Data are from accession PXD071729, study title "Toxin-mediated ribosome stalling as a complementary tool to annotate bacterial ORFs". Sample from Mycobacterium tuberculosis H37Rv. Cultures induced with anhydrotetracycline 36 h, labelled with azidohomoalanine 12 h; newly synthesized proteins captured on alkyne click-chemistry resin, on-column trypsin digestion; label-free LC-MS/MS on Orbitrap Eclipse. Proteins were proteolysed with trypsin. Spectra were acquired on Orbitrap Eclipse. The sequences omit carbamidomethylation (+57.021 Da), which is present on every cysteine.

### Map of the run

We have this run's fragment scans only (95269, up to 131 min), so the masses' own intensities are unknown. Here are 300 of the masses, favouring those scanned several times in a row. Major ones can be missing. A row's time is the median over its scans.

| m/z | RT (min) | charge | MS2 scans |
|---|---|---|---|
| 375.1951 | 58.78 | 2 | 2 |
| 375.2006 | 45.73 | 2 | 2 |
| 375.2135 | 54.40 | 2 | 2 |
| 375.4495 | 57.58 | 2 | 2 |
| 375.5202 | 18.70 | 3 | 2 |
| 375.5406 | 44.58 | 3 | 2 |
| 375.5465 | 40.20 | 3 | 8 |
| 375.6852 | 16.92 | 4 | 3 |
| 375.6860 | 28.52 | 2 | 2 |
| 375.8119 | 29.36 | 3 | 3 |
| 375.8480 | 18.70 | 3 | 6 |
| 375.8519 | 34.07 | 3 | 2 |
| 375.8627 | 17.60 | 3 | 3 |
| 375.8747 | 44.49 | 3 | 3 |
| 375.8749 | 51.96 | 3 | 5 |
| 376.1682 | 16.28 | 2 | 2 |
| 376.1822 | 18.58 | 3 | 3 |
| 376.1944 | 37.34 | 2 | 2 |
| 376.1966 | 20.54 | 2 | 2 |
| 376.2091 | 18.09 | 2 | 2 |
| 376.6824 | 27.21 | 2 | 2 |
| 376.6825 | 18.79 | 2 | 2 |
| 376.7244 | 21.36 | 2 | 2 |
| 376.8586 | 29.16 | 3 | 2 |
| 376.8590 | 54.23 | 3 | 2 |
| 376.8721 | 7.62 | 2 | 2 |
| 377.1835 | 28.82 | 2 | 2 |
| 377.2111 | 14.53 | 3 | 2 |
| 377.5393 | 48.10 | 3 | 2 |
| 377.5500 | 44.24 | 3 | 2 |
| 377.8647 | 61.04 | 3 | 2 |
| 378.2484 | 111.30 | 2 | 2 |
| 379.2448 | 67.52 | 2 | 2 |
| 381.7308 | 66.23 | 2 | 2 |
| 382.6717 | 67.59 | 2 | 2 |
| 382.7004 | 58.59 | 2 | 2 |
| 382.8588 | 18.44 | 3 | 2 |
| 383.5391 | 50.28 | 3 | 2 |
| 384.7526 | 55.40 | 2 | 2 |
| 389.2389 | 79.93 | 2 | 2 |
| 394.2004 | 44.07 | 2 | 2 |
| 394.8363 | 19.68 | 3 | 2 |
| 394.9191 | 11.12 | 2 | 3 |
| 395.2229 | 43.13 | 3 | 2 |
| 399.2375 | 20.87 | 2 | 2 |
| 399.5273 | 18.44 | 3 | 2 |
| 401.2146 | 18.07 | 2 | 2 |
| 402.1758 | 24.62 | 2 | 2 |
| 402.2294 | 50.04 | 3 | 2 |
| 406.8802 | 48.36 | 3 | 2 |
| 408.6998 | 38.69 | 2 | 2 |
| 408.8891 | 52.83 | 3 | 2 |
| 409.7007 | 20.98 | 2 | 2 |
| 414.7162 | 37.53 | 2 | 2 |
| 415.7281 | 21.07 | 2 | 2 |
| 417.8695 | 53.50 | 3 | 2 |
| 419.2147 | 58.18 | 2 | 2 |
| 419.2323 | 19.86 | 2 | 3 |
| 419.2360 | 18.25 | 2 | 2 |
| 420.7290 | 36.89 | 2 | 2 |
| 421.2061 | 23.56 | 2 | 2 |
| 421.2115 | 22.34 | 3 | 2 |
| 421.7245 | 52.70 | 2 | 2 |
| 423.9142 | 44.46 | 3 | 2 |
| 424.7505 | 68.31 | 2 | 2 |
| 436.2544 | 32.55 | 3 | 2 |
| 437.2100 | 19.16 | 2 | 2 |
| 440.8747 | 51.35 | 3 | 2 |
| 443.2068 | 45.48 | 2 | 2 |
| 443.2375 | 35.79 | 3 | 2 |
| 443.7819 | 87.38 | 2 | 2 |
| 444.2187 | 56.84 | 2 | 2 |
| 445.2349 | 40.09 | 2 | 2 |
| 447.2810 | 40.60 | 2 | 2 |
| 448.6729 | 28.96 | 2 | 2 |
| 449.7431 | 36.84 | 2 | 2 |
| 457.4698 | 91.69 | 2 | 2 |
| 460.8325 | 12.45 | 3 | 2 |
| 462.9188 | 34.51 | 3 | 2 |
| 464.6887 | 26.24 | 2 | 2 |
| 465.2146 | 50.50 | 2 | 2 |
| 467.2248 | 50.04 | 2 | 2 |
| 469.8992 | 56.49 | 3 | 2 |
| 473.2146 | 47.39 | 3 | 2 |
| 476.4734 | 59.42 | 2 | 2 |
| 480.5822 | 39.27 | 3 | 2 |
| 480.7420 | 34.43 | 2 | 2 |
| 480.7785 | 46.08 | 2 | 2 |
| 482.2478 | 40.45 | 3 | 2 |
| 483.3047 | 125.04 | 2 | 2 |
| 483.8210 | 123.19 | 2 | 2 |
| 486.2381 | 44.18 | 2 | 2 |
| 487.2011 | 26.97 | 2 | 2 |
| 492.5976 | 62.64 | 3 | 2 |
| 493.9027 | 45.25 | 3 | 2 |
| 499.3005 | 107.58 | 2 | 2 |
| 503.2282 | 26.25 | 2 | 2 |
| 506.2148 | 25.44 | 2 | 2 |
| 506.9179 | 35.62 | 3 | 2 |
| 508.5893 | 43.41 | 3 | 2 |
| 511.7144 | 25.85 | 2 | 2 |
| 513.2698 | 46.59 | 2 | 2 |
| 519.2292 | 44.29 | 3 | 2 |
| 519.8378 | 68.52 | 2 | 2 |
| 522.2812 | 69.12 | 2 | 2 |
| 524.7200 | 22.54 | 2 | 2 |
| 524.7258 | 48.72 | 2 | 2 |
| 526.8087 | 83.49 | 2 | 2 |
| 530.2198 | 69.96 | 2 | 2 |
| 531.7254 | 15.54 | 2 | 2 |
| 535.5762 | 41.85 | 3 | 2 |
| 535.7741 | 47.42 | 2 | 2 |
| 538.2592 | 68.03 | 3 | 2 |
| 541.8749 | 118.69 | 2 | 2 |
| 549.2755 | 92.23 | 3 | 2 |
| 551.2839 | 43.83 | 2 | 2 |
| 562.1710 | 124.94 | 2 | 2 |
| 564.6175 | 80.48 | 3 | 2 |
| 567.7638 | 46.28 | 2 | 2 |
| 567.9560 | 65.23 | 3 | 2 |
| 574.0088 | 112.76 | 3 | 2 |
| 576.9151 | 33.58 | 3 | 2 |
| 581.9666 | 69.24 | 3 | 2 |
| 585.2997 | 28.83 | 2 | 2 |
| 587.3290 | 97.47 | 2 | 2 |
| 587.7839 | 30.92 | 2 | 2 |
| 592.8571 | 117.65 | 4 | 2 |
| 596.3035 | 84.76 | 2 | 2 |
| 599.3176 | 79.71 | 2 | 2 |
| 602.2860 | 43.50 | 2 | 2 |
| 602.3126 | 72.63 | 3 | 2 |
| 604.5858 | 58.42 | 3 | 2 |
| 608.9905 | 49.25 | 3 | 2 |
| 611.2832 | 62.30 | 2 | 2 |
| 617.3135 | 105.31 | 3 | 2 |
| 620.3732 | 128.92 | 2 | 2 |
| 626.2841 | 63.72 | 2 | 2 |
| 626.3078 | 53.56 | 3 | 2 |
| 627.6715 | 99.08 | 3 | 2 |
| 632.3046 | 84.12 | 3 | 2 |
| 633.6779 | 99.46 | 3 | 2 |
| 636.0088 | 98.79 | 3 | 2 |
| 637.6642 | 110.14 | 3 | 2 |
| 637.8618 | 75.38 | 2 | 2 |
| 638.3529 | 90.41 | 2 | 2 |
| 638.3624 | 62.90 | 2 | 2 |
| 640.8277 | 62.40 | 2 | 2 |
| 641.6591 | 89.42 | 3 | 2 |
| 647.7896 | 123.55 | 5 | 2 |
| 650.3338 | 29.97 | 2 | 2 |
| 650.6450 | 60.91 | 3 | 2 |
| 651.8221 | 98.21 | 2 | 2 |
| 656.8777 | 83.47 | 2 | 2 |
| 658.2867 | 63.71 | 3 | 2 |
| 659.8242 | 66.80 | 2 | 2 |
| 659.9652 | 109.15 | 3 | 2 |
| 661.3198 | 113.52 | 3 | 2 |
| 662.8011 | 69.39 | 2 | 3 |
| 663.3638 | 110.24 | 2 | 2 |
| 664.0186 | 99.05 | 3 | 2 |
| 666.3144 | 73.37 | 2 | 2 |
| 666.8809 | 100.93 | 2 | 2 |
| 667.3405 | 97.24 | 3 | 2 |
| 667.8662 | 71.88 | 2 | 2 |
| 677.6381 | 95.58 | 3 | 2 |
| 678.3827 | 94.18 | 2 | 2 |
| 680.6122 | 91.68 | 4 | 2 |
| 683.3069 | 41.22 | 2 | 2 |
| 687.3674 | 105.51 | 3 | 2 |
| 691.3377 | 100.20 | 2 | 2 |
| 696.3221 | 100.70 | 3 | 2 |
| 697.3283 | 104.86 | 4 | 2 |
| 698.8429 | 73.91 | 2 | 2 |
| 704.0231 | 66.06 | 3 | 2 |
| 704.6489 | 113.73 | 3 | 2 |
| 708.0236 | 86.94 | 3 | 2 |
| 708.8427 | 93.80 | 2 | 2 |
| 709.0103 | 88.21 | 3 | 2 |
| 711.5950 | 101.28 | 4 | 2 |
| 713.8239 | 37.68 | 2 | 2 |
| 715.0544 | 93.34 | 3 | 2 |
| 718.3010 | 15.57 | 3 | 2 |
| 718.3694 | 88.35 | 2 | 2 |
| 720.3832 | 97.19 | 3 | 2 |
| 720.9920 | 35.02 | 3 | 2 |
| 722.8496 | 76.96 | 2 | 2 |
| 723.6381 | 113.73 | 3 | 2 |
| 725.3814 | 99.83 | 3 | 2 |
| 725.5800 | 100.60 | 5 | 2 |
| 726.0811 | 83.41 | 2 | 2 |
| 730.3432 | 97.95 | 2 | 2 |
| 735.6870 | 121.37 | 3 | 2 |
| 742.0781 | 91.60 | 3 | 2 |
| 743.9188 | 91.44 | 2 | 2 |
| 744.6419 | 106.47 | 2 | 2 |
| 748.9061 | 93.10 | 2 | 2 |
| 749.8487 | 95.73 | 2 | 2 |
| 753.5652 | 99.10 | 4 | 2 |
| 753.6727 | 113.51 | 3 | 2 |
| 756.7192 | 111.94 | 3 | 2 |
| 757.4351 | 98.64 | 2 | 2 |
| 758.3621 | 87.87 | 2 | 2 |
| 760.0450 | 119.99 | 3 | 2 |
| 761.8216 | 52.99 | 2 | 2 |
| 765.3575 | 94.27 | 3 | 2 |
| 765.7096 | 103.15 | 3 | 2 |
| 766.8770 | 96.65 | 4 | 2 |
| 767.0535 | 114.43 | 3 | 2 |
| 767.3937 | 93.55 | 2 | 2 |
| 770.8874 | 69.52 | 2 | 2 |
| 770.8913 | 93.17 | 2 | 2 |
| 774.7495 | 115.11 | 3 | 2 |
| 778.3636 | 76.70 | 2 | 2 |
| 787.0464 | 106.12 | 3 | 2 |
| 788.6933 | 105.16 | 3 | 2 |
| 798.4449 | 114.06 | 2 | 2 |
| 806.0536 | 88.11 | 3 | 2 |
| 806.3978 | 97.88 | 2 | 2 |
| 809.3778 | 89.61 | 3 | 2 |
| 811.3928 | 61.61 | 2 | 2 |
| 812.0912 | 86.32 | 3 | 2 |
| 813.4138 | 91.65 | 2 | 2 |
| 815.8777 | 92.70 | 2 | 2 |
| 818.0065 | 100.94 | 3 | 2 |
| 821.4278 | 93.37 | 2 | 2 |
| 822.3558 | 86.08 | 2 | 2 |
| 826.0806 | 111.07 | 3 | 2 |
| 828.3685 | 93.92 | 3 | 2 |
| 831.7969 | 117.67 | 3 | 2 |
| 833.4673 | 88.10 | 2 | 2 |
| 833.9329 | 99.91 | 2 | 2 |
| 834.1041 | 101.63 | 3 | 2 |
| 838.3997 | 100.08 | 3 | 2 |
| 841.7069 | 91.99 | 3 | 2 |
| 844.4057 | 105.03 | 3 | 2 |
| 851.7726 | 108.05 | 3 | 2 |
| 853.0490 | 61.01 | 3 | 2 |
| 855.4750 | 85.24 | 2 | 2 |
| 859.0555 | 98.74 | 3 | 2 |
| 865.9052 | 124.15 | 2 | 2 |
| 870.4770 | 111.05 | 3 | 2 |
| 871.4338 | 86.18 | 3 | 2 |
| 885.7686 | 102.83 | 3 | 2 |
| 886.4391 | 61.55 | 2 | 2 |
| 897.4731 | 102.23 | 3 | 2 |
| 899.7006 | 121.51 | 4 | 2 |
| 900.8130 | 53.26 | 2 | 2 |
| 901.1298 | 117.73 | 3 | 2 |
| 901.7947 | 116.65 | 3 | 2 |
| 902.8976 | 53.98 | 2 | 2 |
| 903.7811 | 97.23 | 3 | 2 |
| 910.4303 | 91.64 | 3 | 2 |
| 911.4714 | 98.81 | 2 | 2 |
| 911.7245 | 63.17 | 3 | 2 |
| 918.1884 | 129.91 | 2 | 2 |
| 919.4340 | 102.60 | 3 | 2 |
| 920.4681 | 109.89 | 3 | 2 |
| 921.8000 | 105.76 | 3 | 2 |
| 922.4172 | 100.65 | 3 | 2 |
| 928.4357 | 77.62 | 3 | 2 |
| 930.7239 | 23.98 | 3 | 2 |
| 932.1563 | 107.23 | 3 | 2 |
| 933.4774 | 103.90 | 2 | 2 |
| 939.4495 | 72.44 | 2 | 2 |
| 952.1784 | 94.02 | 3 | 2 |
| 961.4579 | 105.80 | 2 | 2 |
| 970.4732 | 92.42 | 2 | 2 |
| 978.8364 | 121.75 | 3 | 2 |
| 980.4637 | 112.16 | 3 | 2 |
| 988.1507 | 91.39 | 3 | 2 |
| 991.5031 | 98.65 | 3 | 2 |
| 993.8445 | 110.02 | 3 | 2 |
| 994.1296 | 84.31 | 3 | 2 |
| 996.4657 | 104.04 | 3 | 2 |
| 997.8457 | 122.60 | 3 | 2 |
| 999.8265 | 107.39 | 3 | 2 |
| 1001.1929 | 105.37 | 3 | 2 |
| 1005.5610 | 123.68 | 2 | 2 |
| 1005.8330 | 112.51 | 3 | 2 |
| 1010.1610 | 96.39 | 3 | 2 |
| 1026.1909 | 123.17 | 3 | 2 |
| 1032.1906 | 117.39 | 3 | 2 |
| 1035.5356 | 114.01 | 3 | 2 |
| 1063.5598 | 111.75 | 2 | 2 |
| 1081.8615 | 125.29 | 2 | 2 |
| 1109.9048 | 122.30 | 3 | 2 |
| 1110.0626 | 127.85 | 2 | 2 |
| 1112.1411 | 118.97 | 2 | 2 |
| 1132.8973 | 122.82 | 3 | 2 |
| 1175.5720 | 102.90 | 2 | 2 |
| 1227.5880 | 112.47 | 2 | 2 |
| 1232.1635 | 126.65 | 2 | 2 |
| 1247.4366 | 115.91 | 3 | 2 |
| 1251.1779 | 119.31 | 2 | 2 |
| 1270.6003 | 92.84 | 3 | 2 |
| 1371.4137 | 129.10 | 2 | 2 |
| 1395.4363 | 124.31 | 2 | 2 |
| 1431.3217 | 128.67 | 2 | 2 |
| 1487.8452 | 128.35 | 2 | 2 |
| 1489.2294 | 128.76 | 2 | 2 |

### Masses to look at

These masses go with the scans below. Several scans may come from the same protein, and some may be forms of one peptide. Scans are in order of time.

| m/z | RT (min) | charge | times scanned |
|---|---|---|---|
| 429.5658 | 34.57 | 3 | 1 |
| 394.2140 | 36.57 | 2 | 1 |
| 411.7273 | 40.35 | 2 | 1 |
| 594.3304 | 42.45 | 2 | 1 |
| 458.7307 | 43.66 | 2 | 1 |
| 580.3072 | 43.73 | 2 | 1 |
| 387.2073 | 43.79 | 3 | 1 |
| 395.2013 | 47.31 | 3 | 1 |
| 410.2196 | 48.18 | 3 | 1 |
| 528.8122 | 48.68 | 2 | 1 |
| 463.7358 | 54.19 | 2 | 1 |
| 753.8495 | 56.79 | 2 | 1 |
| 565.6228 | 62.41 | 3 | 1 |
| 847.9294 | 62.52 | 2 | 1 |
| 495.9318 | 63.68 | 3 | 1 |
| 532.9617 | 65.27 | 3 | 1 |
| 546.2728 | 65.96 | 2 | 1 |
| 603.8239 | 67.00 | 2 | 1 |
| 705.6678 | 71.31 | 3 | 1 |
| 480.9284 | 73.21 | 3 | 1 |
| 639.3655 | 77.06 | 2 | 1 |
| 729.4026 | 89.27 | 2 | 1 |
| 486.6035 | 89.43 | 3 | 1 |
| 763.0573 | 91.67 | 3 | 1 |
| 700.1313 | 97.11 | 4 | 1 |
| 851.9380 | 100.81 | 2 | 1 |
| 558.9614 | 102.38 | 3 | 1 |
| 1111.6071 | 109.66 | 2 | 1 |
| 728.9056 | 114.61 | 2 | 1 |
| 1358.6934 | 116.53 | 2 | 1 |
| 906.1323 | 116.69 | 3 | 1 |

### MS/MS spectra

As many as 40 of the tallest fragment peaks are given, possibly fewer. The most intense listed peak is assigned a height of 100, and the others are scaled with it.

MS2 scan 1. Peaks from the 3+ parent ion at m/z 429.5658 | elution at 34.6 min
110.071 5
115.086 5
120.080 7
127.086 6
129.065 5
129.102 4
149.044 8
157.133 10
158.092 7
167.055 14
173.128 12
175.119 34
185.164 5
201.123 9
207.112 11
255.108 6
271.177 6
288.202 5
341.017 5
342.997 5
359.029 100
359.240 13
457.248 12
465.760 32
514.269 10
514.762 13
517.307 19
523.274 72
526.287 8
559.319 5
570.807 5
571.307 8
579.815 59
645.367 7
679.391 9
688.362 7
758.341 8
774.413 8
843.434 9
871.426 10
Peaks accounted for: y1 +R = 175.119, y2 +I = 288.202, y3 +A = 359.240, y5 +SA = 517.307, y6 +Q = 645.367, y7 +E = 774.413, y8^2+ +R = 465.760, y9^2+ +D = 523.274, y10^2+ +I = 579.815, b2 +GA = 129.065, y1-NH3 = 158.092, y2-NH3 = 271.177, y8-NH3^2+ = 457.248, y9-H2O^2+ = 514.269, y9-NH3^2+ = 514.762, y10-H2O^2+ = 570.807, y10-NH3^2+ = 571.307
Ranking:
1) GAIDREQSAAIR | firm

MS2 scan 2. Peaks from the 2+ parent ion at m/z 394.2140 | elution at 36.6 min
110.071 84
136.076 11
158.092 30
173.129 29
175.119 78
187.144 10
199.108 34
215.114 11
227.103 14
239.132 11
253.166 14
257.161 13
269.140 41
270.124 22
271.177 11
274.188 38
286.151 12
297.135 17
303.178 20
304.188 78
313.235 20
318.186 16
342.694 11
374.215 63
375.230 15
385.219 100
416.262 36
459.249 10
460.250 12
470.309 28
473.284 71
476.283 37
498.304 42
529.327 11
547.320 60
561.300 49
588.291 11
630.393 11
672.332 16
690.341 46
Peaks accounted for: y1 +R = 175.119, y3 +AG = 303.178, y4 +A = 374.215, y5 +V = 473.284, y1-NH3 = 158.092, y2-NH3 = 215.114, y3-NH3 = 286.151, b2-H2O = 297.135
Ranking:
1) QWVAAGR | firm
Looks chimeric with: LRDIHATSIR (3+, m/z 394.56): b3 = 385.219, y4 = 476.283, b4 = 498.304, y5 = 547.320

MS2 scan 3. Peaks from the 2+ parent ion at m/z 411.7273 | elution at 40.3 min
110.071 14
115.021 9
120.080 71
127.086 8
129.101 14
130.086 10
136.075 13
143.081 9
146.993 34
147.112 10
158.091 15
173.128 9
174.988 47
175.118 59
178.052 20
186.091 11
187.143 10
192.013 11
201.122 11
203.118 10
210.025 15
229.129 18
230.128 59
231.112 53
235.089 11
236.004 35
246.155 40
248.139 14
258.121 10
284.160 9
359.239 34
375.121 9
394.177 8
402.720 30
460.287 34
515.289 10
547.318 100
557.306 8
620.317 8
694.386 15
Peaks accounted for: y1 +R = 175.118, y2 +A = 246.155, y3 +I = 359.239, y4 +T = 460.287, y5 +S = 547.318, y6 +F = 694.386, y1-NH3 = 158.091, y2-NH3 = 229.129, b2-H2O = 258.121, a2 = 248.139, parent-H2O^2+ = 402.720, imm F = 120.080
Ranking:
1) QFSTIAR | firm

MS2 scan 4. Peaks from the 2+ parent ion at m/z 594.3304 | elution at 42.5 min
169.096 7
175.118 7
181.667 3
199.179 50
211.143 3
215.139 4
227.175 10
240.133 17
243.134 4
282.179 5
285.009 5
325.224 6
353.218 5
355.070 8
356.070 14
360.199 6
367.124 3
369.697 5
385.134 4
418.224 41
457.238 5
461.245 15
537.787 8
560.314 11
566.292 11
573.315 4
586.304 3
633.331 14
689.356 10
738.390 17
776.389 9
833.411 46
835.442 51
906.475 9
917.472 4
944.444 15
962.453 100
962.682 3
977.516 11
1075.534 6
Peaks accounted for: y1 +R = 175.118, y7 = 738.390, y7^2+ = 369.697, y8 +P = 835.442, y8^2+ = 418.224, y9 +A = 906.475, y10 +A = 977.516, y11^2+ +P = 537.787, b2 +IP = 211.143, b3 +A = 282.179, b4 +A = 353.218, a4 = 325.224, internal-PAA = 240.133
Ranking:
1) IPAAPPSGPQPR | firm
Looks chimeric with: LIEGSEVTGQR (2+, m/z 594.81): b2 = 227.175, y3 = 360.199, y4 = 461.245, y5 = 560.314, y6 = 689.356, y7 = 776.389, y8 = 833.411, y9 = 962.453, y10 = 1075.534

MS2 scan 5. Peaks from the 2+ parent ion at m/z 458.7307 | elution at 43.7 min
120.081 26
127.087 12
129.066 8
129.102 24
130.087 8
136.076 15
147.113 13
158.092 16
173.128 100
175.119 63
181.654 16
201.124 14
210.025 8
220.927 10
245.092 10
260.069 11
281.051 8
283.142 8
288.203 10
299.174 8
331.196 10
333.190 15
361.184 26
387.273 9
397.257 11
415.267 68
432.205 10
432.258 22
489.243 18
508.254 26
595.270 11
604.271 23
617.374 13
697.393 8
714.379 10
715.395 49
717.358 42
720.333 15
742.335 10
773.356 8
Peaks accounted for: y1 +R = 175.119, y3 +GE = 361.184, y4 +F = 508.254, y6 +PD = 720.333, b7 = 742.335, y1-NH3 = 158.092, imm F = 120.081
Ranking:
1) VPPDFGER | firm

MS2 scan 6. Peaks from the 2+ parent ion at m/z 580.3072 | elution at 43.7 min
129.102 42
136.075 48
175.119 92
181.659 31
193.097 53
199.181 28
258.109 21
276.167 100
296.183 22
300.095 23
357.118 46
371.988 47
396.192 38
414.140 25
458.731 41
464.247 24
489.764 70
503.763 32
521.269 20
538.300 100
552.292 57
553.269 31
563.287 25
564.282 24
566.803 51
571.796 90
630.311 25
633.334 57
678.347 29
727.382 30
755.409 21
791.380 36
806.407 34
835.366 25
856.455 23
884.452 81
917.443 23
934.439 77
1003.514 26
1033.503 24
Peaks accounted for: y1 +R = 175.119, y2 +T = 276.167, y8 = 1003.514, b6 = 755.409, b7 +E = 884.452, y7-H2O = 856.455, parent-NH3^2+ = 571.796
Ranking:
1) REENLLETR | firm

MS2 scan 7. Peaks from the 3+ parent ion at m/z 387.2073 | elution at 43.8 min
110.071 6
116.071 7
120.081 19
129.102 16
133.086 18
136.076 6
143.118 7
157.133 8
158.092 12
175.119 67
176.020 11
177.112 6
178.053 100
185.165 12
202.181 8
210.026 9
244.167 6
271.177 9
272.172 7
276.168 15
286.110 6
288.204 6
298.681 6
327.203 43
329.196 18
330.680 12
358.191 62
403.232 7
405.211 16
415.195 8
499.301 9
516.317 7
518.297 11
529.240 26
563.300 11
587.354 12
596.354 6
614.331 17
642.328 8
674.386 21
Peaks accounted for: y1 +R = 175.119, y2 +T = 276.168, y3 +E = 405.211, y4 +L = 518.297, b3 +REE = 415.195, b4 +N = 529.240, b5 +L = 642.328, y1-NH3 = 158.092, a5 = 614.331
Ranking:
1) REENLLETR | firm

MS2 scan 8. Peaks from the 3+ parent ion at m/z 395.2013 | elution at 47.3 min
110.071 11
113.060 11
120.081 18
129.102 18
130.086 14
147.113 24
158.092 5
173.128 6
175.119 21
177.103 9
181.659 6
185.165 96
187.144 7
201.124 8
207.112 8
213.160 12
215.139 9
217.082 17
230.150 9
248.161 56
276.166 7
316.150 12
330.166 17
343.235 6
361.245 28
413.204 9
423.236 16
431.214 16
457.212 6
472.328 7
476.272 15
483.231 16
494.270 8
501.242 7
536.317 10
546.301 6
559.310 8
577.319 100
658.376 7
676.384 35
Peaks accounted for: y1 +R = 175.119, y2 +T = 276.166, y3 +F = 423.236, y4 +I = 536.317, b5 = 501.242, y1-NH3 = 158.092, b5-H2O = 483.231, imm F = 120.081
Ranking:
1) DRGATM[+15.9949]IFTR | good
Looks chimeric with: LVTDLTK (2+, m/z 395.24): y1 = 147.113, b2 = 213.160, y2 = 248.161, y3 = 361.245, y4 = 476.272, y5 = 577.319, y6 = 676.384

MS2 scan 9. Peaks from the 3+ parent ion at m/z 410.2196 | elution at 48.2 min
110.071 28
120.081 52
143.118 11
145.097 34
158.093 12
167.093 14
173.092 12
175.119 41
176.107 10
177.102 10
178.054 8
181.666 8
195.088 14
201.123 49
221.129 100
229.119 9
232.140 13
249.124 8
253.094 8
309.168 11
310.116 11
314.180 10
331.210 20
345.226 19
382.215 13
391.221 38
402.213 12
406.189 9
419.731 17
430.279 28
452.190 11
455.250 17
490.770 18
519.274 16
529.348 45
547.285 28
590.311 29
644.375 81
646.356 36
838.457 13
Peaks accounted for: y1 +R = 175.119, y2 +G = 232.140, y3 +V = 331.210, y4 +V = 430.279, y5 +V = 529.348, y6 +D = 644.375, y7^2+ +H = 391.221, y8 +G = 838.457, y8^2+ = 419.731, y9^2+ +A = 455.250, y10^2+ +A = 490.770, b2 +TF = 249.124, y1-NH3 = 158.093, y3-NH3 = 314.180, y7-H2O^2+ = 382.215, a2 = 221.129, internal-GH-CO = 167.093, internal-GH = 195.088, internal-HD = 253.094, internal-GHD = 310.116, imm H = 110.071, imm F = 120.081
Ranking:
1) TFAAGHDVVVGR | firm

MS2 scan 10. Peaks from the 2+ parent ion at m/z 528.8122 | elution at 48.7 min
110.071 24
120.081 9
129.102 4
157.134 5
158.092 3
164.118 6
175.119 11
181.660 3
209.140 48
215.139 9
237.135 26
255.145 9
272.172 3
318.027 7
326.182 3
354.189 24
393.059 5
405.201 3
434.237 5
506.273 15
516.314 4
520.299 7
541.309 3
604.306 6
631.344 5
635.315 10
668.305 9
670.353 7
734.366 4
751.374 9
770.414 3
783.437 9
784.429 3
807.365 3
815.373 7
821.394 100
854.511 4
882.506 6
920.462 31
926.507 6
Peaks accounted for: y1 +R = 175.119, y4 +EIV = 516.314, y5 +D = 631.344, b5 = 541.309, b6 +E = 670.353, b7 +I = 783.437, b8 +V = 882.506, y1-NH3 = 158.092, y6-NH3 = 770.414, y8-NH3 = 926.507, a8 = 854.511, parent-NH3^2+ = 520.299
Ranking:
1) LGVRDEIVR | good
Looks chimeric with: HVWEYAPR (2+, m/z 529.26): b2 = 237.135, y2 = 272.172, y4 = 506.273, y5 = 635.315, y6 = 821.394, y7 = 920.462

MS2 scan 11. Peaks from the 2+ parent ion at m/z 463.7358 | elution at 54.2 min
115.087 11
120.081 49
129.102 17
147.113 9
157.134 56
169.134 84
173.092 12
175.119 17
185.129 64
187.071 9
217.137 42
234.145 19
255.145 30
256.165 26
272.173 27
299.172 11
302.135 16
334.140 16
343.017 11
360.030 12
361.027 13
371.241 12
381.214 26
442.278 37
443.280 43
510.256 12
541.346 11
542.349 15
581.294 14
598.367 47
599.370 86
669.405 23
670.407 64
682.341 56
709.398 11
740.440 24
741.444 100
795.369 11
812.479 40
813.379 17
Peaks accounted for: y1 +K = 147.113, y2 +S = 234.145, y3 +F = 381.214, y4 +E = 510.256, y5 +A = 581.294, y6 +T = 682.341, y7 +M = 813.379, y1-H2O = 129.102, y7-H2O = 795.369, a2 = 217.137, internal-TAE = 302.135, imm F = 120.081
Ranking:
1) LMTAEFSK | firm
Looks chimeric with: LAAAGVAVPR (2+, m/z 462.79): y1 = 175.119, b2 = 185.129, b3 = 256.165, y2 = 272.173, y3 = 371.241, y4 = 442.278, y5 = 541.346, y6 = 598.367, y7 = 669.405, y8 = 740.440

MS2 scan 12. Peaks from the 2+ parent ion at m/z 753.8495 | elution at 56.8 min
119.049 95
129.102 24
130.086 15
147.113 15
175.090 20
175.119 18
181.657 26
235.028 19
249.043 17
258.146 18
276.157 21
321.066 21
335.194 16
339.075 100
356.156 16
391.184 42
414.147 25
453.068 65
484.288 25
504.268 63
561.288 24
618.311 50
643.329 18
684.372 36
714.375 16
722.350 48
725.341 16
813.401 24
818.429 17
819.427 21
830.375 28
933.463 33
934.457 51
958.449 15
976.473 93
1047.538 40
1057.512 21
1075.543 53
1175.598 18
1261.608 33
Peaks accounted for: y1 +K = 147.113, y4 +HTV = 484.288, y6 +AE = 684.372, y7 +E = 813.401, y8 +Y = 976.473, y9 +V = 1075.543, y11 +GE = 1261.608, y13^2+ +GM = 725.341, y1-H2O = 129.102, y1-NH3 = 130.086, b5-H2O = 414.147
Ranking:
1) GGMGEVYEAEHTVK | firm
Looks chimeric with: MAQQIDSLGPETSK (2+, m/z 752.87): y3 = 335.194, y5 = 561.288, y6 = 618.311, y8 = 818.429

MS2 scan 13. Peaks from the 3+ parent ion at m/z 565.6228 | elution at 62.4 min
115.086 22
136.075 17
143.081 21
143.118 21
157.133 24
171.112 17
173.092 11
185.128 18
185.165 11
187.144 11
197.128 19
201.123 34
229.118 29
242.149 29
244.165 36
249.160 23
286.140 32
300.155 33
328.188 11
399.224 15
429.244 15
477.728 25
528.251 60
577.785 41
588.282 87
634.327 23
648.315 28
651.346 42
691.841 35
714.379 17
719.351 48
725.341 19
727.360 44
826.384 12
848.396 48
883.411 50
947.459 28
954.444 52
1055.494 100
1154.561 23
Peaks accounted for: y2 +PK = 244.165, y5 +PSC = 588.282, y6 +H = 725.341, y7 +T = 826.384, y8 +G = 883.411, y9 +A = 954.444, y9^2+ = 477.728, y10 +T = 1055.494, y10^2+ = 528.251, y11 +V = 1154.561, y11^2+ = 577.785, y12^2+ +L = 634.327, y13^2+ +D = 691.841, y14^2+ +A = 727.360, b2 +AA = 143.081, b3 +V = 242.149, a2 = 115.086, internal-AV-CO = 143.118, internal-AV = 171.112, internal-TA = 173.092, internal-VT = 201.123, internal-DL = 229.118, internal-VAD = 286.140, internal-ADL = 300.155, internal-DLV = 328.188, internal-VADL = 399.224
Ranking:
1) AAVADLVTAGTHPSCPK | firm

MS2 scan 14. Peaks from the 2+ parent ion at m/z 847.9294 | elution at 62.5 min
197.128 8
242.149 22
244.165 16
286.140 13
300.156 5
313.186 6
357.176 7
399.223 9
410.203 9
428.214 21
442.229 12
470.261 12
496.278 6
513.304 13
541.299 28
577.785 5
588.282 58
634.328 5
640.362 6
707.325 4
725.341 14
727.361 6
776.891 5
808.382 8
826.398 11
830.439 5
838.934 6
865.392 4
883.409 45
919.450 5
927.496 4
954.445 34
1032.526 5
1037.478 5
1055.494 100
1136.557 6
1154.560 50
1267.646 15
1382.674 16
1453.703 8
The same neutral mass as scan 13, at another charge and at about the same time. The peaks in common include that scan's y6, y8, y9, y10, y11, y11^2+, y12^2+ and y14^2+.
Peaks accounted for: y2 +PK = 244.165, y5 +PSC = 588.282, y6 +H = 725.341, y8 +GT = 883.409, y9 +A = 954.445, y10 +T = 1055.494, y11 +V = 1154.560, y11^2+ = 577.785, y12 +L = 1267.646, y12^2+ = 634.328, y13 +D = 1382.674, y14 +A = 1453.703, y14^2+ = 727.361, y15^2+ +V = 776.891, b3 +AAV = 242.149, b4 +A = 313.186, b5 +D = 428.214, b6 +L = 541.299, b7 +V = 640.362, y6-H2O = 707.325, y7-H2O = 808.382, y8-H2O = 865.392, y10-H2O = 1037.478, y11-H2O = 1136.557, b5-H2O = 410.203, a6 = 513.304, internal-VAD = 286.140, internal-ADL = 300.156, internal-AVAD = 357.176, internal-VADL = 399.223
Ranking:
1) AAVADLVTAGTHPSCPK | firm

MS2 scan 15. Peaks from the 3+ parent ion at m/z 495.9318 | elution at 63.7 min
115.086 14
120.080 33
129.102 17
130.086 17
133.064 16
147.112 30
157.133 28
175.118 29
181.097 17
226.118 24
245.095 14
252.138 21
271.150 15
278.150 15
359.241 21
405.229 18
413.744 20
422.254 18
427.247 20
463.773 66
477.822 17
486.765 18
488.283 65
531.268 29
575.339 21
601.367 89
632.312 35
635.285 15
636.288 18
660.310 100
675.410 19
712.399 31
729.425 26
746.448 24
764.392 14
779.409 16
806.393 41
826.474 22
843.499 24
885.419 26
Peaks accounted for: y1 +R = 175.118, y3 +AL = 359.241, y4 +E = 488.283, y5 +I = 601.367, y6 +Q = 729.425, y7 +P = 826.474, y7^2+ = 413.744, b3 +GGR = 271.150, b5 +PY = 531.268, b6 +E = 660.310, b8 +PQ = 885.419, y6-NH3 = 712.399, y7-NH3^2+ = 405.229, a6 = 632.312, internal-PQ = 226.118
Ranking:
1) GGRPYEPQIEALR | firm

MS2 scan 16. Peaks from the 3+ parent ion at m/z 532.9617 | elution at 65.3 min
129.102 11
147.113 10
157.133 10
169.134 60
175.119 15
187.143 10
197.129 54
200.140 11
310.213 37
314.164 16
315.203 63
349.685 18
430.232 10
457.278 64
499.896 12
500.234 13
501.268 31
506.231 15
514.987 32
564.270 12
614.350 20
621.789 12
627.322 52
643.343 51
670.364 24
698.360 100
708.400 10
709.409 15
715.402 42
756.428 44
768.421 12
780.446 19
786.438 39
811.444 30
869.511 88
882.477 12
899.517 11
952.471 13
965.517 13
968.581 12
Peaks accounted for: y1 +K = 147.113, y3 +PA = 315.203, y4 +D = 430.232, y5 +A = 501.268, y6 +I = 614.350, y7 +T = 715.402, y8 +A = 786.438, y9 +L = 899.517, b7 = 627.322, b7^2+ = 314.164, b8 +A = 698.360, b8^2+ = 349.685, b9 +L = 811.444, b10 +A = 882.477, y1-H2O = 129.102, y2-H2O = 200.140, y8-H2O = 768.421, b11-H2O = 965.517, a8 = 670.364
Ranking:
1) RASPSAGALATIADPAK | firm

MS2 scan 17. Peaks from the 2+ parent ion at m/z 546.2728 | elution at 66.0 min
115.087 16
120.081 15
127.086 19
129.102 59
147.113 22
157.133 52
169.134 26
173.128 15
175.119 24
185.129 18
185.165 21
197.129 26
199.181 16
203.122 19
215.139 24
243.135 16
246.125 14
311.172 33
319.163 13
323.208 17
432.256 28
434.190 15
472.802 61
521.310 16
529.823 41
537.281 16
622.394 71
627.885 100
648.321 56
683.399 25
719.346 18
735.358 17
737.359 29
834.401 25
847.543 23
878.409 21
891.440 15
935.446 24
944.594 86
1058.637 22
Peaks accounted for: y1 +K = 147.113, y3 +GD = 319.163, y4 +D = 434.190, y6 +TI = 648.321, y7 +W = 834.401, y8 +T = 935.446, a2 = 129.102
Ranking:
1) GVTWTIDGDK | firm
Looks chimeric with: AALEPVNPPKPPPAIK (3+, m/z 546.99): y6 = 622.394, y8 = 847.543, y9 = 944.594, y10 = 1058.637

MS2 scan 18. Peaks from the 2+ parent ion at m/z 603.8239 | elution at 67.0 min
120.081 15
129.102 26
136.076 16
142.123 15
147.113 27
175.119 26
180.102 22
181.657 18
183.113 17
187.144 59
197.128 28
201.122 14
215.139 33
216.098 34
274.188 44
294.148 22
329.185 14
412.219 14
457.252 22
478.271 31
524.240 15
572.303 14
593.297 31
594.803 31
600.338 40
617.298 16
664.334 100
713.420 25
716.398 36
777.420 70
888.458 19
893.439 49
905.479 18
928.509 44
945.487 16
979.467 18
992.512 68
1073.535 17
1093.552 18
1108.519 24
Peaks accounted for: y1 +K = 147.113, y2 +M[+15.9949] = 294.148, y4 +AL = 478.271, y5 +D = 593.297, y6 +A = 664.334, y7 +I = 777.420, y8 +Q = 905.479, y9 +S = 992.512, y10 +T = 1093.552, b2 +LT = 215.139, y1-H2O = 129.102, y6-CH4SO = 600.338, y7-CH4SO = 713.420, y8-NH3 = 888.458, y9-CH4SO = 928.509, b2-H2O = 197.128, b4-H2O = 412.219, a2 = 187.144, internal-SQ = 216.098, internal-SQI = 329.185
Ranking:
1) LTSQIADALM[+15.9949]K | firm

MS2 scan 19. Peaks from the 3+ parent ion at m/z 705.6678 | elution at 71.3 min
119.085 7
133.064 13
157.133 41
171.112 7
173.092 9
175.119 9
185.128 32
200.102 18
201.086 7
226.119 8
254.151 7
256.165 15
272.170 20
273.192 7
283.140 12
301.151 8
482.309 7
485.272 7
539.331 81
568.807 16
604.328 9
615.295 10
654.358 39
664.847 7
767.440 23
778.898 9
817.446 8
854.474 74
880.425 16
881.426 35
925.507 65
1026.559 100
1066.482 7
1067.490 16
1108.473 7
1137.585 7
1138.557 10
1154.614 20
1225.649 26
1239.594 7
Peaks accounted for: y1 +R = 175.119, y16^3+ = 615.295, b2 +AE = 201.086, a2 = 173.092
Ranking:
1) AEAPHSSAVHDATEQFVYR | tentative
Looks chimeric with: ALAQTASLDGPLPR (2+, m/z 705.39): b2 = 185.128, b3 = 256.165, y2 = 272.170, y4 = 482.309, b5 = 485.272, y5 = 539.331, y6 = 654.358, y7 = 767.440, y8 = 854.474, y9 = 925.507, y10 = 1026.559, y11 = 1154.614, y12 = 1225.649

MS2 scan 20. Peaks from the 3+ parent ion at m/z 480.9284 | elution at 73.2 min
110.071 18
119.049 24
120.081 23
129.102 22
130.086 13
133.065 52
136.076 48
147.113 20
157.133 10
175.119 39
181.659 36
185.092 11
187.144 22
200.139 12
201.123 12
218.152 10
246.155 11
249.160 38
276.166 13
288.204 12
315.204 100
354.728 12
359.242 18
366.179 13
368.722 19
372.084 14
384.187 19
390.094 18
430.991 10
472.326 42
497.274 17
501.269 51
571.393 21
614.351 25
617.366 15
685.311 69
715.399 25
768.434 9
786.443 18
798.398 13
Compared with scan 16, this peptide measures about 156.10 Da lighter. Recurring here: scan 16's y1, y3, y5, y6, y7 and y8.
Peaks accounted for: y1 +K = 147.113, y2 +A = 218.152, y3 +P = 315.204, y5 +AD = 501.269, y6 +I = 614.351, y7 +T = 715.399, y8 +A = 786.443, y1-H2O = 129.102, y1-NH3 = 130.086, y2-H2O = 200.139, y2-NH3 = 201.123, y8-H2O = 768.434, internal-PSAGA = 384.187, internal-PSAGAL = 497.274
Ranking:
1) ASPSAGALATIADPAK | good

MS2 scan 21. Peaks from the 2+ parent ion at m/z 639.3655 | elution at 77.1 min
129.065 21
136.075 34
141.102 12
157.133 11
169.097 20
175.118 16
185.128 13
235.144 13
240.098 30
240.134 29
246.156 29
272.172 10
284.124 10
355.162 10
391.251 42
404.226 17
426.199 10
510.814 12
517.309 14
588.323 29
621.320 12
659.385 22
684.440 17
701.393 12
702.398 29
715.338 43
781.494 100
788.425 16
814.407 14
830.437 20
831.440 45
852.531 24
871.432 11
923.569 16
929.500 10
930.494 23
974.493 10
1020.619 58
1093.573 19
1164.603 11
Peaks accounted for: y1 +R = 175.118, y6 = 684.440, y7 +P = 781.494, y7^2+ = 391.251, y8 +A = 852.531, y9 +A = 923.569, y10 +P = 1020.619, y10^2+ = 510.814, b3 +[+42.0106]-SQP = 355.162, b4 +A = 426.199, b2-H2O = 240.098, internal-PAA = 240.134
Ranking:
1) [+42.0106]-SQPAAPPVLTVR | firm
Looks chimeric with: RTEAAADVGADAEAAIAASR (3+, m/z 639.32): y4 = 404.226, y5 = 517.309, y7 = 659.385, b7 = 715.338, y8 = 788.425, b8 = 814.407, b9 = 871.432, y10 = 974.493

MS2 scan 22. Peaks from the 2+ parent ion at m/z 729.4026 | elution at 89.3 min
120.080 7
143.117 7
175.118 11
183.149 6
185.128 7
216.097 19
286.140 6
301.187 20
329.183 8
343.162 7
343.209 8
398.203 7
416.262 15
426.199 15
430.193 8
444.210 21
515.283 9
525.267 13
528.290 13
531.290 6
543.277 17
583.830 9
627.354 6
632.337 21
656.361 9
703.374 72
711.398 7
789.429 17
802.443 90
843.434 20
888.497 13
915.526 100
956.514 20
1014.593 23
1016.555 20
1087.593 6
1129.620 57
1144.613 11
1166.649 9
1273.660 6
Peaks accounted for: y1 +R = 175.118, y4 +VAA = 416.262, y5 +D = 531.290, y6 +T = 632.337, y7 +A = 703.374, y8 +V = 802.443, y9 +L = 915.526, y10 +V = 1014.593, y11 +D = 1129.620, b3 +TGG = 216.097, b4 +I = 329.183, b5 +D = 444.210, b6 +V = 543.277, b7 +L = 656.361, b5-H2O = 426.199, b6-H2O = 525.267, a4 = 301.187, a6 = 515.283, internal-GID = 286.140, internal-GGID = 343.162
Ranking:
1) TGGIDVLVATDVAAR | firm
Looks chimeric with: IAEGAGAVAVMALER (2+, m/z 729.39): b2 = 185.128, y7 = 789.429, y8 = 888.497, y10 = 1016.555, y11 = 1087.593, y12 = 1144.613, y13 = 1273.660

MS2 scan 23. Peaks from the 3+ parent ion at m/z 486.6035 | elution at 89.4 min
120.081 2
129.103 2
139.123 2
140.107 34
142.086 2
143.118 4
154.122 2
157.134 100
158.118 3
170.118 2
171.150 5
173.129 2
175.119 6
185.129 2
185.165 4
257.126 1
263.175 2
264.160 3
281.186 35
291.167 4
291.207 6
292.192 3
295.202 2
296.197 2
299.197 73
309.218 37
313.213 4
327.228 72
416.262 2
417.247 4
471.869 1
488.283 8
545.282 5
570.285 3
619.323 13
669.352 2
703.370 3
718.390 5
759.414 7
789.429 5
The same neutral mass as scan 22, in a different charge state and at about the same time. Recurring here: scan 22's y1, y4 and y7.
Peaks accounted for: y1 +R = 175.119, y4 +VAA = 416.262, y7 +ATD = 703.370
Ranking:
1) TGGIDVLVATDVAAR | tentative
Looks chimeric with: IAEGAGAVAVMALER (3+, m/z 486.60): b2 = 185.129, y3 = 417.247, y4 = 488.283, b7 = 570.285, y5 = 619.323, b8 = 669.352, y6 = 718.390, y7 = 789.429

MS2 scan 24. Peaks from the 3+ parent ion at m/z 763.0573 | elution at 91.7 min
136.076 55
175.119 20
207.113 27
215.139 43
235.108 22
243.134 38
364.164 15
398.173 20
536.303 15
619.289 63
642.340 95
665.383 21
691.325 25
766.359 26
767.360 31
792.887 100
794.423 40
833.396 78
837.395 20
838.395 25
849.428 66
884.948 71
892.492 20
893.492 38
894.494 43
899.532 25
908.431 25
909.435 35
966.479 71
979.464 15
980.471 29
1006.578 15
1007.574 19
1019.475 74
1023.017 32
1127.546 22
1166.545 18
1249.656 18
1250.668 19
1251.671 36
Peaks accounted for: y1 +R = 175.119, y10^2+ = 536.303, y12^2+ +PD = 642.340, y15^2+ +GED = 792.887, y16^2+ +I = 849.428, y17^2+ +A = 884.948, y18^2+ +Y = 966.479, y19^2+ +L = 1023.017, b2 +EL = 243.134, a2 = 215.139, imm Y = 136.076
Ranking:
1) ELLYAIGEDPDRDGLVATPSR | good
Looks chimeric with: AYYFAAAFPSACGK (2+, m/z 762.36): b2 = 235.108, y3 = 364.164, b3 = 398.173, y6 = 619.289, y7 = 766.359, y8 = 837.395, y9 = 908.431, y10 = 979.464

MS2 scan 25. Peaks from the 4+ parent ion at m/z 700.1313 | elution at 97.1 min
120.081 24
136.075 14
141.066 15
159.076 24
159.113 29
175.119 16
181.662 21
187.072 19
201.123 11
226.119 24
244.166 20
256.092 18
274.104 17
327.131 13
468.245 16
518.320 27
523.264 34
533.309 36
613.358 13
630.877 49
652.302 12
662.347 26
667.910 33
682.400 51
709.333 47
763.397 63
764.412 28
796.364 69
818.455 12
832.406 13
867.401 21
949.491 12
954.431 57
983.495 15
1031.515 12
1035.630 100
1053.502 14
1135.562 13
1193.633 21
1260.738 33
Peaks accounted for: y2 +PK = 244.166, y10 = 1035.630, y10^2+ = 518.320, y12 +PQ = 1260.738, y12^2+ = 630.877, y24^3+ = 818.455, b2 +AD = 187.072, b3 +S = 274.104, b3-H2O = 256.092, b4-H2O = 327.131, a2 = 159.076, internal-PIPQP = 533.309
Ranking:
1) ADSAGTLVSSHLMGPIPQPSAIRPGIPK | tentative

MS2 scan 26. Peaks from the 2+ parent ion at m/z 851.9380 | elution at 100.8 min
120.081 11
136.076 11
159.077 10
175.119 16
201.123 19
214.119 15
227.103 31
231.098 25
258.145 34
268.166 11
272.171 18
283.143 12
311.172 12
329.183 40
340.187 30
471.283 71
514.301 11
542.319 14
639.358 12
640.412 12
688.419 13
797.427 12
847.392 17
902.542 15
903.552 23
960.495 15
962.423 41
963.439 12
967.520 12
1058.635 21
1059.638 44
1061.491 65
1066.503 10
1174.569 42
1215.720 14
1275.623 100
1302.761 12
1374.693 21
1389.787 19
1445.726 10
Peaks accounted for: y1 +R = 175.119, y2 +P = 272.171, y4 +EL = 514.301, y6 +W[+31.9898]D = 847.392, y7 +D = 962.423, y8 +V = 1061.491, y9 +L = 1174.569, y10 +T = 1275.623, y11 +V = 1374.693, y12 +A = 1445.726, b2 +TG = 159.077, b3 +V = 258.145, b4 +A = 329.183, b4-H2O = 311.172, internal-VT = 201.123, internal-ELP = 340.187
Ranking:
1) TGVAVTLVDW[+31.9898]DELPR | good

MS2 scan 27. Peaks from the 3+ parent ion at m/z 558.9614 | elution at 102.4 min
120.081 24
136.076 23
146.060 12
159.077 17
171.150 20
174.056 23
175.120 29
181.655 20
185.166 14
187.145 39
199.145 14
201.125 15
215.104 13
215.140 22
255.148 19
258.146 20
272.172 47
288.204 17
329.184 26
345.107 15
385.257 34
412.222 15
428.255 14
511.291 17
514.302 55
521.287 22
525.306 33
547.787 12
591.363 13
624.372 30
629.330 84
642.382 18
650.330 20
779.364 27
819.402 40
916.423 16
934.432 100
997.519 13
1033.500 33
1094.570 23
Against scan 26, this peptide measures about 28.00 Da lighter. The peaks in common include scan 26's b2, b3, b4, y1, y2 and y4. Shifted by that mass: that scan's y6 to 819.402, y7 to 934.432, y8 to 1033.500.
Peaks accounted for: y1 +R = 175.120, y2 +P = 272.172, y3 +L = 385.257, y4 +E = 514.302, y5 +D = 629.330, y6 +W[+3.9949] = 819.402, y7 +D = 934.432, y8 +V = 1033.500, b2 +TG = 159.077, b3 +V = 258.146, b4 +A = 329.184, b5 +V = 428.255, b7 +TL = 642.382, y2-NH3 = 255.148, y7-H2O = 916.423, b6-H2O = 511.291, b7-H2O = 624.372, internal-TL-CO = 187.145, internal-VT = 201.125, internal-VD = 215.104, internal-TL = 215.140
Ranking:
1) TGVAVTLVDW[+3.9949]DELPR | good

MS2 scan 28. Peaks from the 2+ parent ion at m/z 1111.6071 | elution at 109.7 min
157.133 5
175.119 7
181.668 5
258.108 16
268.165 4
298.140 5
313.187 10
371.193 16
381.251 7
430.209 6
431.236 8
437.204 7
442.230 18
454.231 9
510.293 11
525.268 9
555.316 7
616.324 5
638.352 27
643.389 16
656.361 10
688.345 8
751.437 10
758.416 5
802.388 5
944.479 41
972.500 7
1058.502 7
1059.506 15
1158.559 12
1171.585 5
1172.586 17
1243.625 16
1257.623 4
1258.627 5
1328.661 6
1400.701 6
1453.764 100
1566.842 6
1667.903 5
Peaks accounted for: y1 +R = 175.119, y4 +GQA = 431.236, y6 +VI = 643.389, y7 +D = 758.416, y9 +GE = 944.479, y10 +D = 1059.506, y11 +L = 1172.586, y12 +A = 1243.625, y14 +PL = 1453.764, y15 +L = 1566.842, y16 +T = 1667.903, b3 +AIQ = 313.187, b4 +E = 442.230, b5 +L = 555.316, b6 +T = 656.361, b6-H2O = 638.352, b7-H2O = 751.437, a2 = 157.133, internal-QE = 258.108, internal-IQE = 371.193, internal-PLALD = 510.293
Ranking:
1) AIQELTLPLALDGEDVIGQAR | firm

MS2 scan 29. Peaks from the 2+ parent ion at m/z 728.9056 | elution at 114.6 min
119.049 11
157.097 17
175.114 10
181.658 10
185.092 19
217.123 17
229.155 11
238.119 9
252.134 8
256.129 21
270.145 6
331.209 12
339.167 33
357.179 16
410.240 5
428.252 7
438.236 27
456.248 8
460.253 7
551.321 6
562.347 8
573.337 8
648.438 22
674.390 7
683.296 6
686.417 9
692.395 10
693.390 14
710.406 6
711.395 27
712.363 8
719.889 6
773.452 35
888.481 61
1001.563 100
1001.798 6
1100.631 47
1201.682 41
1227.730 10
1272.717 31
Peaks accounted for: y3 +GVR = 331.209, y4 +E = 460.253, y5 +L = 573.337, y6 +I = 686.417, y7 +S = 773.452, y8 +D = 888.481, y9 +L = 1001.563, y10 +V = 1100.631, y11 +T = 1201.682, y12 +A = 1272.717, b2 +SP = 185.092, b3 +A = 256.129, b4 +T = 357.179, b5 +V = 456.248, b3-H2O = 238.119, b4-H2O = 339.167, b5-H2O = 438.236, b6-H2O = 551.321, a2 = 157.097, a5 = 428.252, internal-PAT-H2O = 252.134, internal-PAT = 270.145
Ranking:
1) SPATVLDSILEGVR | firm

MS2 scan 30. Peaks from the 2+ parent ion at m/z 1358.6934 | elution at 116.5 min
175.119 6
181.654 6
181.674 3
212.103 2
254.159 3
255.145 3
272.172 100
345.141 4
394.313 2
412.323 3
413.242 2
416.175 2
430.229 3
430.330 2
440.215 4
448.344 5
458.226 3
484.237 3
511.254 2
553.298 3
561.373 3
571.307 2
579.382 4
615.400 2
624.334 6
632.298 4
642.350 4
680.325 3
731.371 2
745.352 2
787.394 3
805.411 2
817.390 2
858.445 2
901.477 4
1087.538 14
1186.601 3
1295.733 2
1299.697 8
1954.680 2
Peaks accounted for: y1 +R = 175.119, y2 +P = 272.172, y6 = 632.298, y7 +V = 731.371, y9 +GL = 901.477, y11 +GE = 1087.538, y12 +V = 1186.601, y13 +L = 1299.697, b4 = 345.141, b5 +L = 458.226, b6 +L = 571.307, b7 +A = 642.350, b8 +Y = 805.411, y2-H2O = 254.159, y2-NH3 = 255.145, b3-H2O = 212.103, b5-H2O = 440.215, b6-H2O = 553.298, b7-H2O = 624.334, b8-H2O = 787.394, b9-H2O = 858.445, a5 = 430.229, internal-ADLL = 413.242
Ranking:
1) GTADLLAYAGAGADAVLVGEGLVTSGDPR | good

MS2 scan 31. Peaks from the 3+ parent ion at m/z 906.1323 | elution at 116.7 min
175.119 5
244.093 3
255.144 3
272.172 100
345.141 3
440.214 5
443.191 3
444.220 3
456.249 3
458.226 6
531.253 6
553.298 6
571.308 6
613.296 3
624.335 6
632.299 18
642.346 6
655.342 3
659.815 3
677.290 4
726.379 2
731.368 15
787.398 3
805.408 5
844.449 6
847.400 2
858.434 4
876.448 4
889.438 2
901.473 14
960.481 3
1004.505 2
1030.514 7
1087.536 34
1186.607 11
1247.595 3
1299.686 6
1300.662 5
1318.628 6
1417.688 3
Same neutral mass as scan 30, at another charge and at about the same time. The peaks in common include scan 30's y1, y2, y6, y7, y9, y11, y12 and y13.
Peaks accounted for: y1 +R = 175.119, y2 +P = 272.172, y4 +GD = 444.220, y5 +S = 531.253, y6 +T = 632.299, y7 +V = 731.368, y8 +L = 844.449, y9 +G = 901.473, y10 +E = 1030.514, y11 +G = 1087.536, y12 +V = 1186.607, y13 +L = 1299.686, b4 = 345.141, b5 +L = 458.226, b6 +L = 571.308, b7 +A = 642.346, b8 +Y = 805.408, b9 +A = 876.448, b11 +GA = 1004.505, b14 +GAD = 1247.595, b15 +A = 1318.628, b16 +V = 1417.688, y2-NH3 = 255.144, b5-H2O = 440.214, b6-H2O = 553.298, b7-H2O = 624.335, b8-H2O = 787.398, b9-H2O = 858.434, internal-GAD = 244.093
Ranking:
1) GTADLLAYAGAGADAVLVGEGLVTSGDPR | firm

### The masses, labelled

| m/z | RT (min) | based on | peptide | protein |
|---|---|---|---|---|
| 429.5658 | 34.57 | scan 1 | GAIDREQSAAIR | lsr2 |
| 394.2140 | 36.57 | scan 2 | QWVAAGR | lsr2 |
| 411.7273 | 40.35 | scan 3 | QFSTIAR | Rv1747 |
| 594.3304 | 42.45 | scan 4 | IPAAPPSGPQPR | Rv1747 |
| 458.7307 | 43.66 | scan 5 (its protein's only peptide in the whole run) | VPPDFGER | Probable integral membrane protein (O53925) (rests on one peptide) |
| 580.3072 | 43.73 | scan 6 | REENLLETR | Rv1747 |
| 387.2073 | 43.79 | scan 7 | REENLLETR | Rv1747 |
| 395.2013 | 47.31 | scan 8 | DRGATM[+15.9949]IFTR | rhlE |
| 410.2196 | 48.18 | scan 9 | TFAAGHDVVVGR | Rv1747 |
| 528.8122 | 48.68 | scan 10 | LGVRDEIVR | rhlE |
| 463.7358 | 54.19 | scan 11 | LMTAEFSK | pknH |
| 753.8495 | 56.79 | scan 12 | GGMGEVYEAEHTVK | pknH |
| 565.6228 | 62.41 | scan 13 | AAVADLVTAGTHPSCPK | trpC |
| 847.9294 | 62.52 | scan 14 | AAVADLVTAGTHPSCPK | trpC |
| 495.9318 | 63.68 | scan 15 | GGRPYEPQIEALR | rhlE |
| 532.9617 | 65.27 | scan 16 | RASPSAGALATIADPAK | trpC |
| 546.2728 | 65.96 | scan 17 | GVTWTIDGDK | Rv1747 |
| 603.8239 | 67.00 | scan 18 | LTSQIADALM[+15.9949]K | folE |
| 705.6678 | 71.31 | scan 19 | AEAPHSSAVHDATEQFVYR (uncertain) | rhlE, if the peptide is right |
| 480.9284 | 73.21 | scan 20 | ASPSAGALATIADPAK | trpC |
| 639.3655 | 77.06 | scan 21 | [+42.0106]-SQPAAPPVLTVR | Rv1747 |
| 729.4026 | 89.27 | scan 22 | TGGIDVLVATDVAAR | rhlE |
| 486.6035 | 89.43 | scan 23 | TGGIDVLVATDVAAR (uncertain) | rhlE, if the peptide is right |
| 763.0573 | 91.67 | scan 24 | ELLYAIGEDPDRDGLVATPSR | folE |
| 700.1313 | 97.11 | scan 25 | ADSAGTLVSSHLMGPIPQPSAIRPGIPK (uncertain) | pknH, if the peptide is right |
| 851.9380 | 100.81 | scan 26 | TGVAVTLVDW[+31.9898]DELPR | rhlE |
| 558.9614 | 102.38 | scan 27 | TGVAVTLVDW[+3.9949]DELPR | rhlE |
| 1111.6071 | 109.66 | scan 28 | AIQELTLPLALDGEDVIGQAR | rhlE |
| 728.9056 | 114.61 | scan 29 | SPATVLDSILEGVR | trpC |
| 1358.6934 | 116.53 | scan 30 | GTADLLAYAGAGADAVLVGEGLVTSGDPR | trpC |
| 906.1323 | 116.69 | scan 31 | GTADLLAYAGAGADAVLVGEGLVTSGDPR | trpC |

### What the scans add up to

- Scans 1 and 2: 2 peptides of Nucleoid-associated protein Lsr2 (lsr2, P9WIP7). These scans cover residues 50-56 and 73-84 of its 112 residues.
- Scans 3, 4, 6, 7, 9, 17 and 21: 6 peptides of ABC transporter ATP-binding/permease protein Rv1747 (Rv1747, O65934). These scans cover residues 4-15, 22-33, 155-166, 307-315, 323-332 and 597-603 of its 865 residues.
- Scans 8, 10, 15, 22, 26, 27 and 28: 6 peptides of RNA helicase (rhlE, O05855). These scans cover residues 15-23, 35-55, 134-146, 269-278, 318-332 and 367-381 of its 527 residues. Scans 19 and 23 may belong here too.
- Scans 11 and 12: 2 peptides of Serine/threonine-protein kinase PknH (pknH, P9WI70). These scans cover residues 25-38 and 46-53 of its 626 residues. Scan 25 may belong here too.
- Scans 13, 14, 16, 20, 29, 30 and 31: 5 peptides of Indole-3-glycerol phosphate synthase (trpC, P9WFX7). These scans cover residues 2-15, 60-76 and 224-269 of its 272 residues.
- Scans 18 and 24: 2 peptides of GTP cyclohydrolase 1 (folE, P9WN57). These scans cover residues 27-47 and 136-146 of its 202 residues.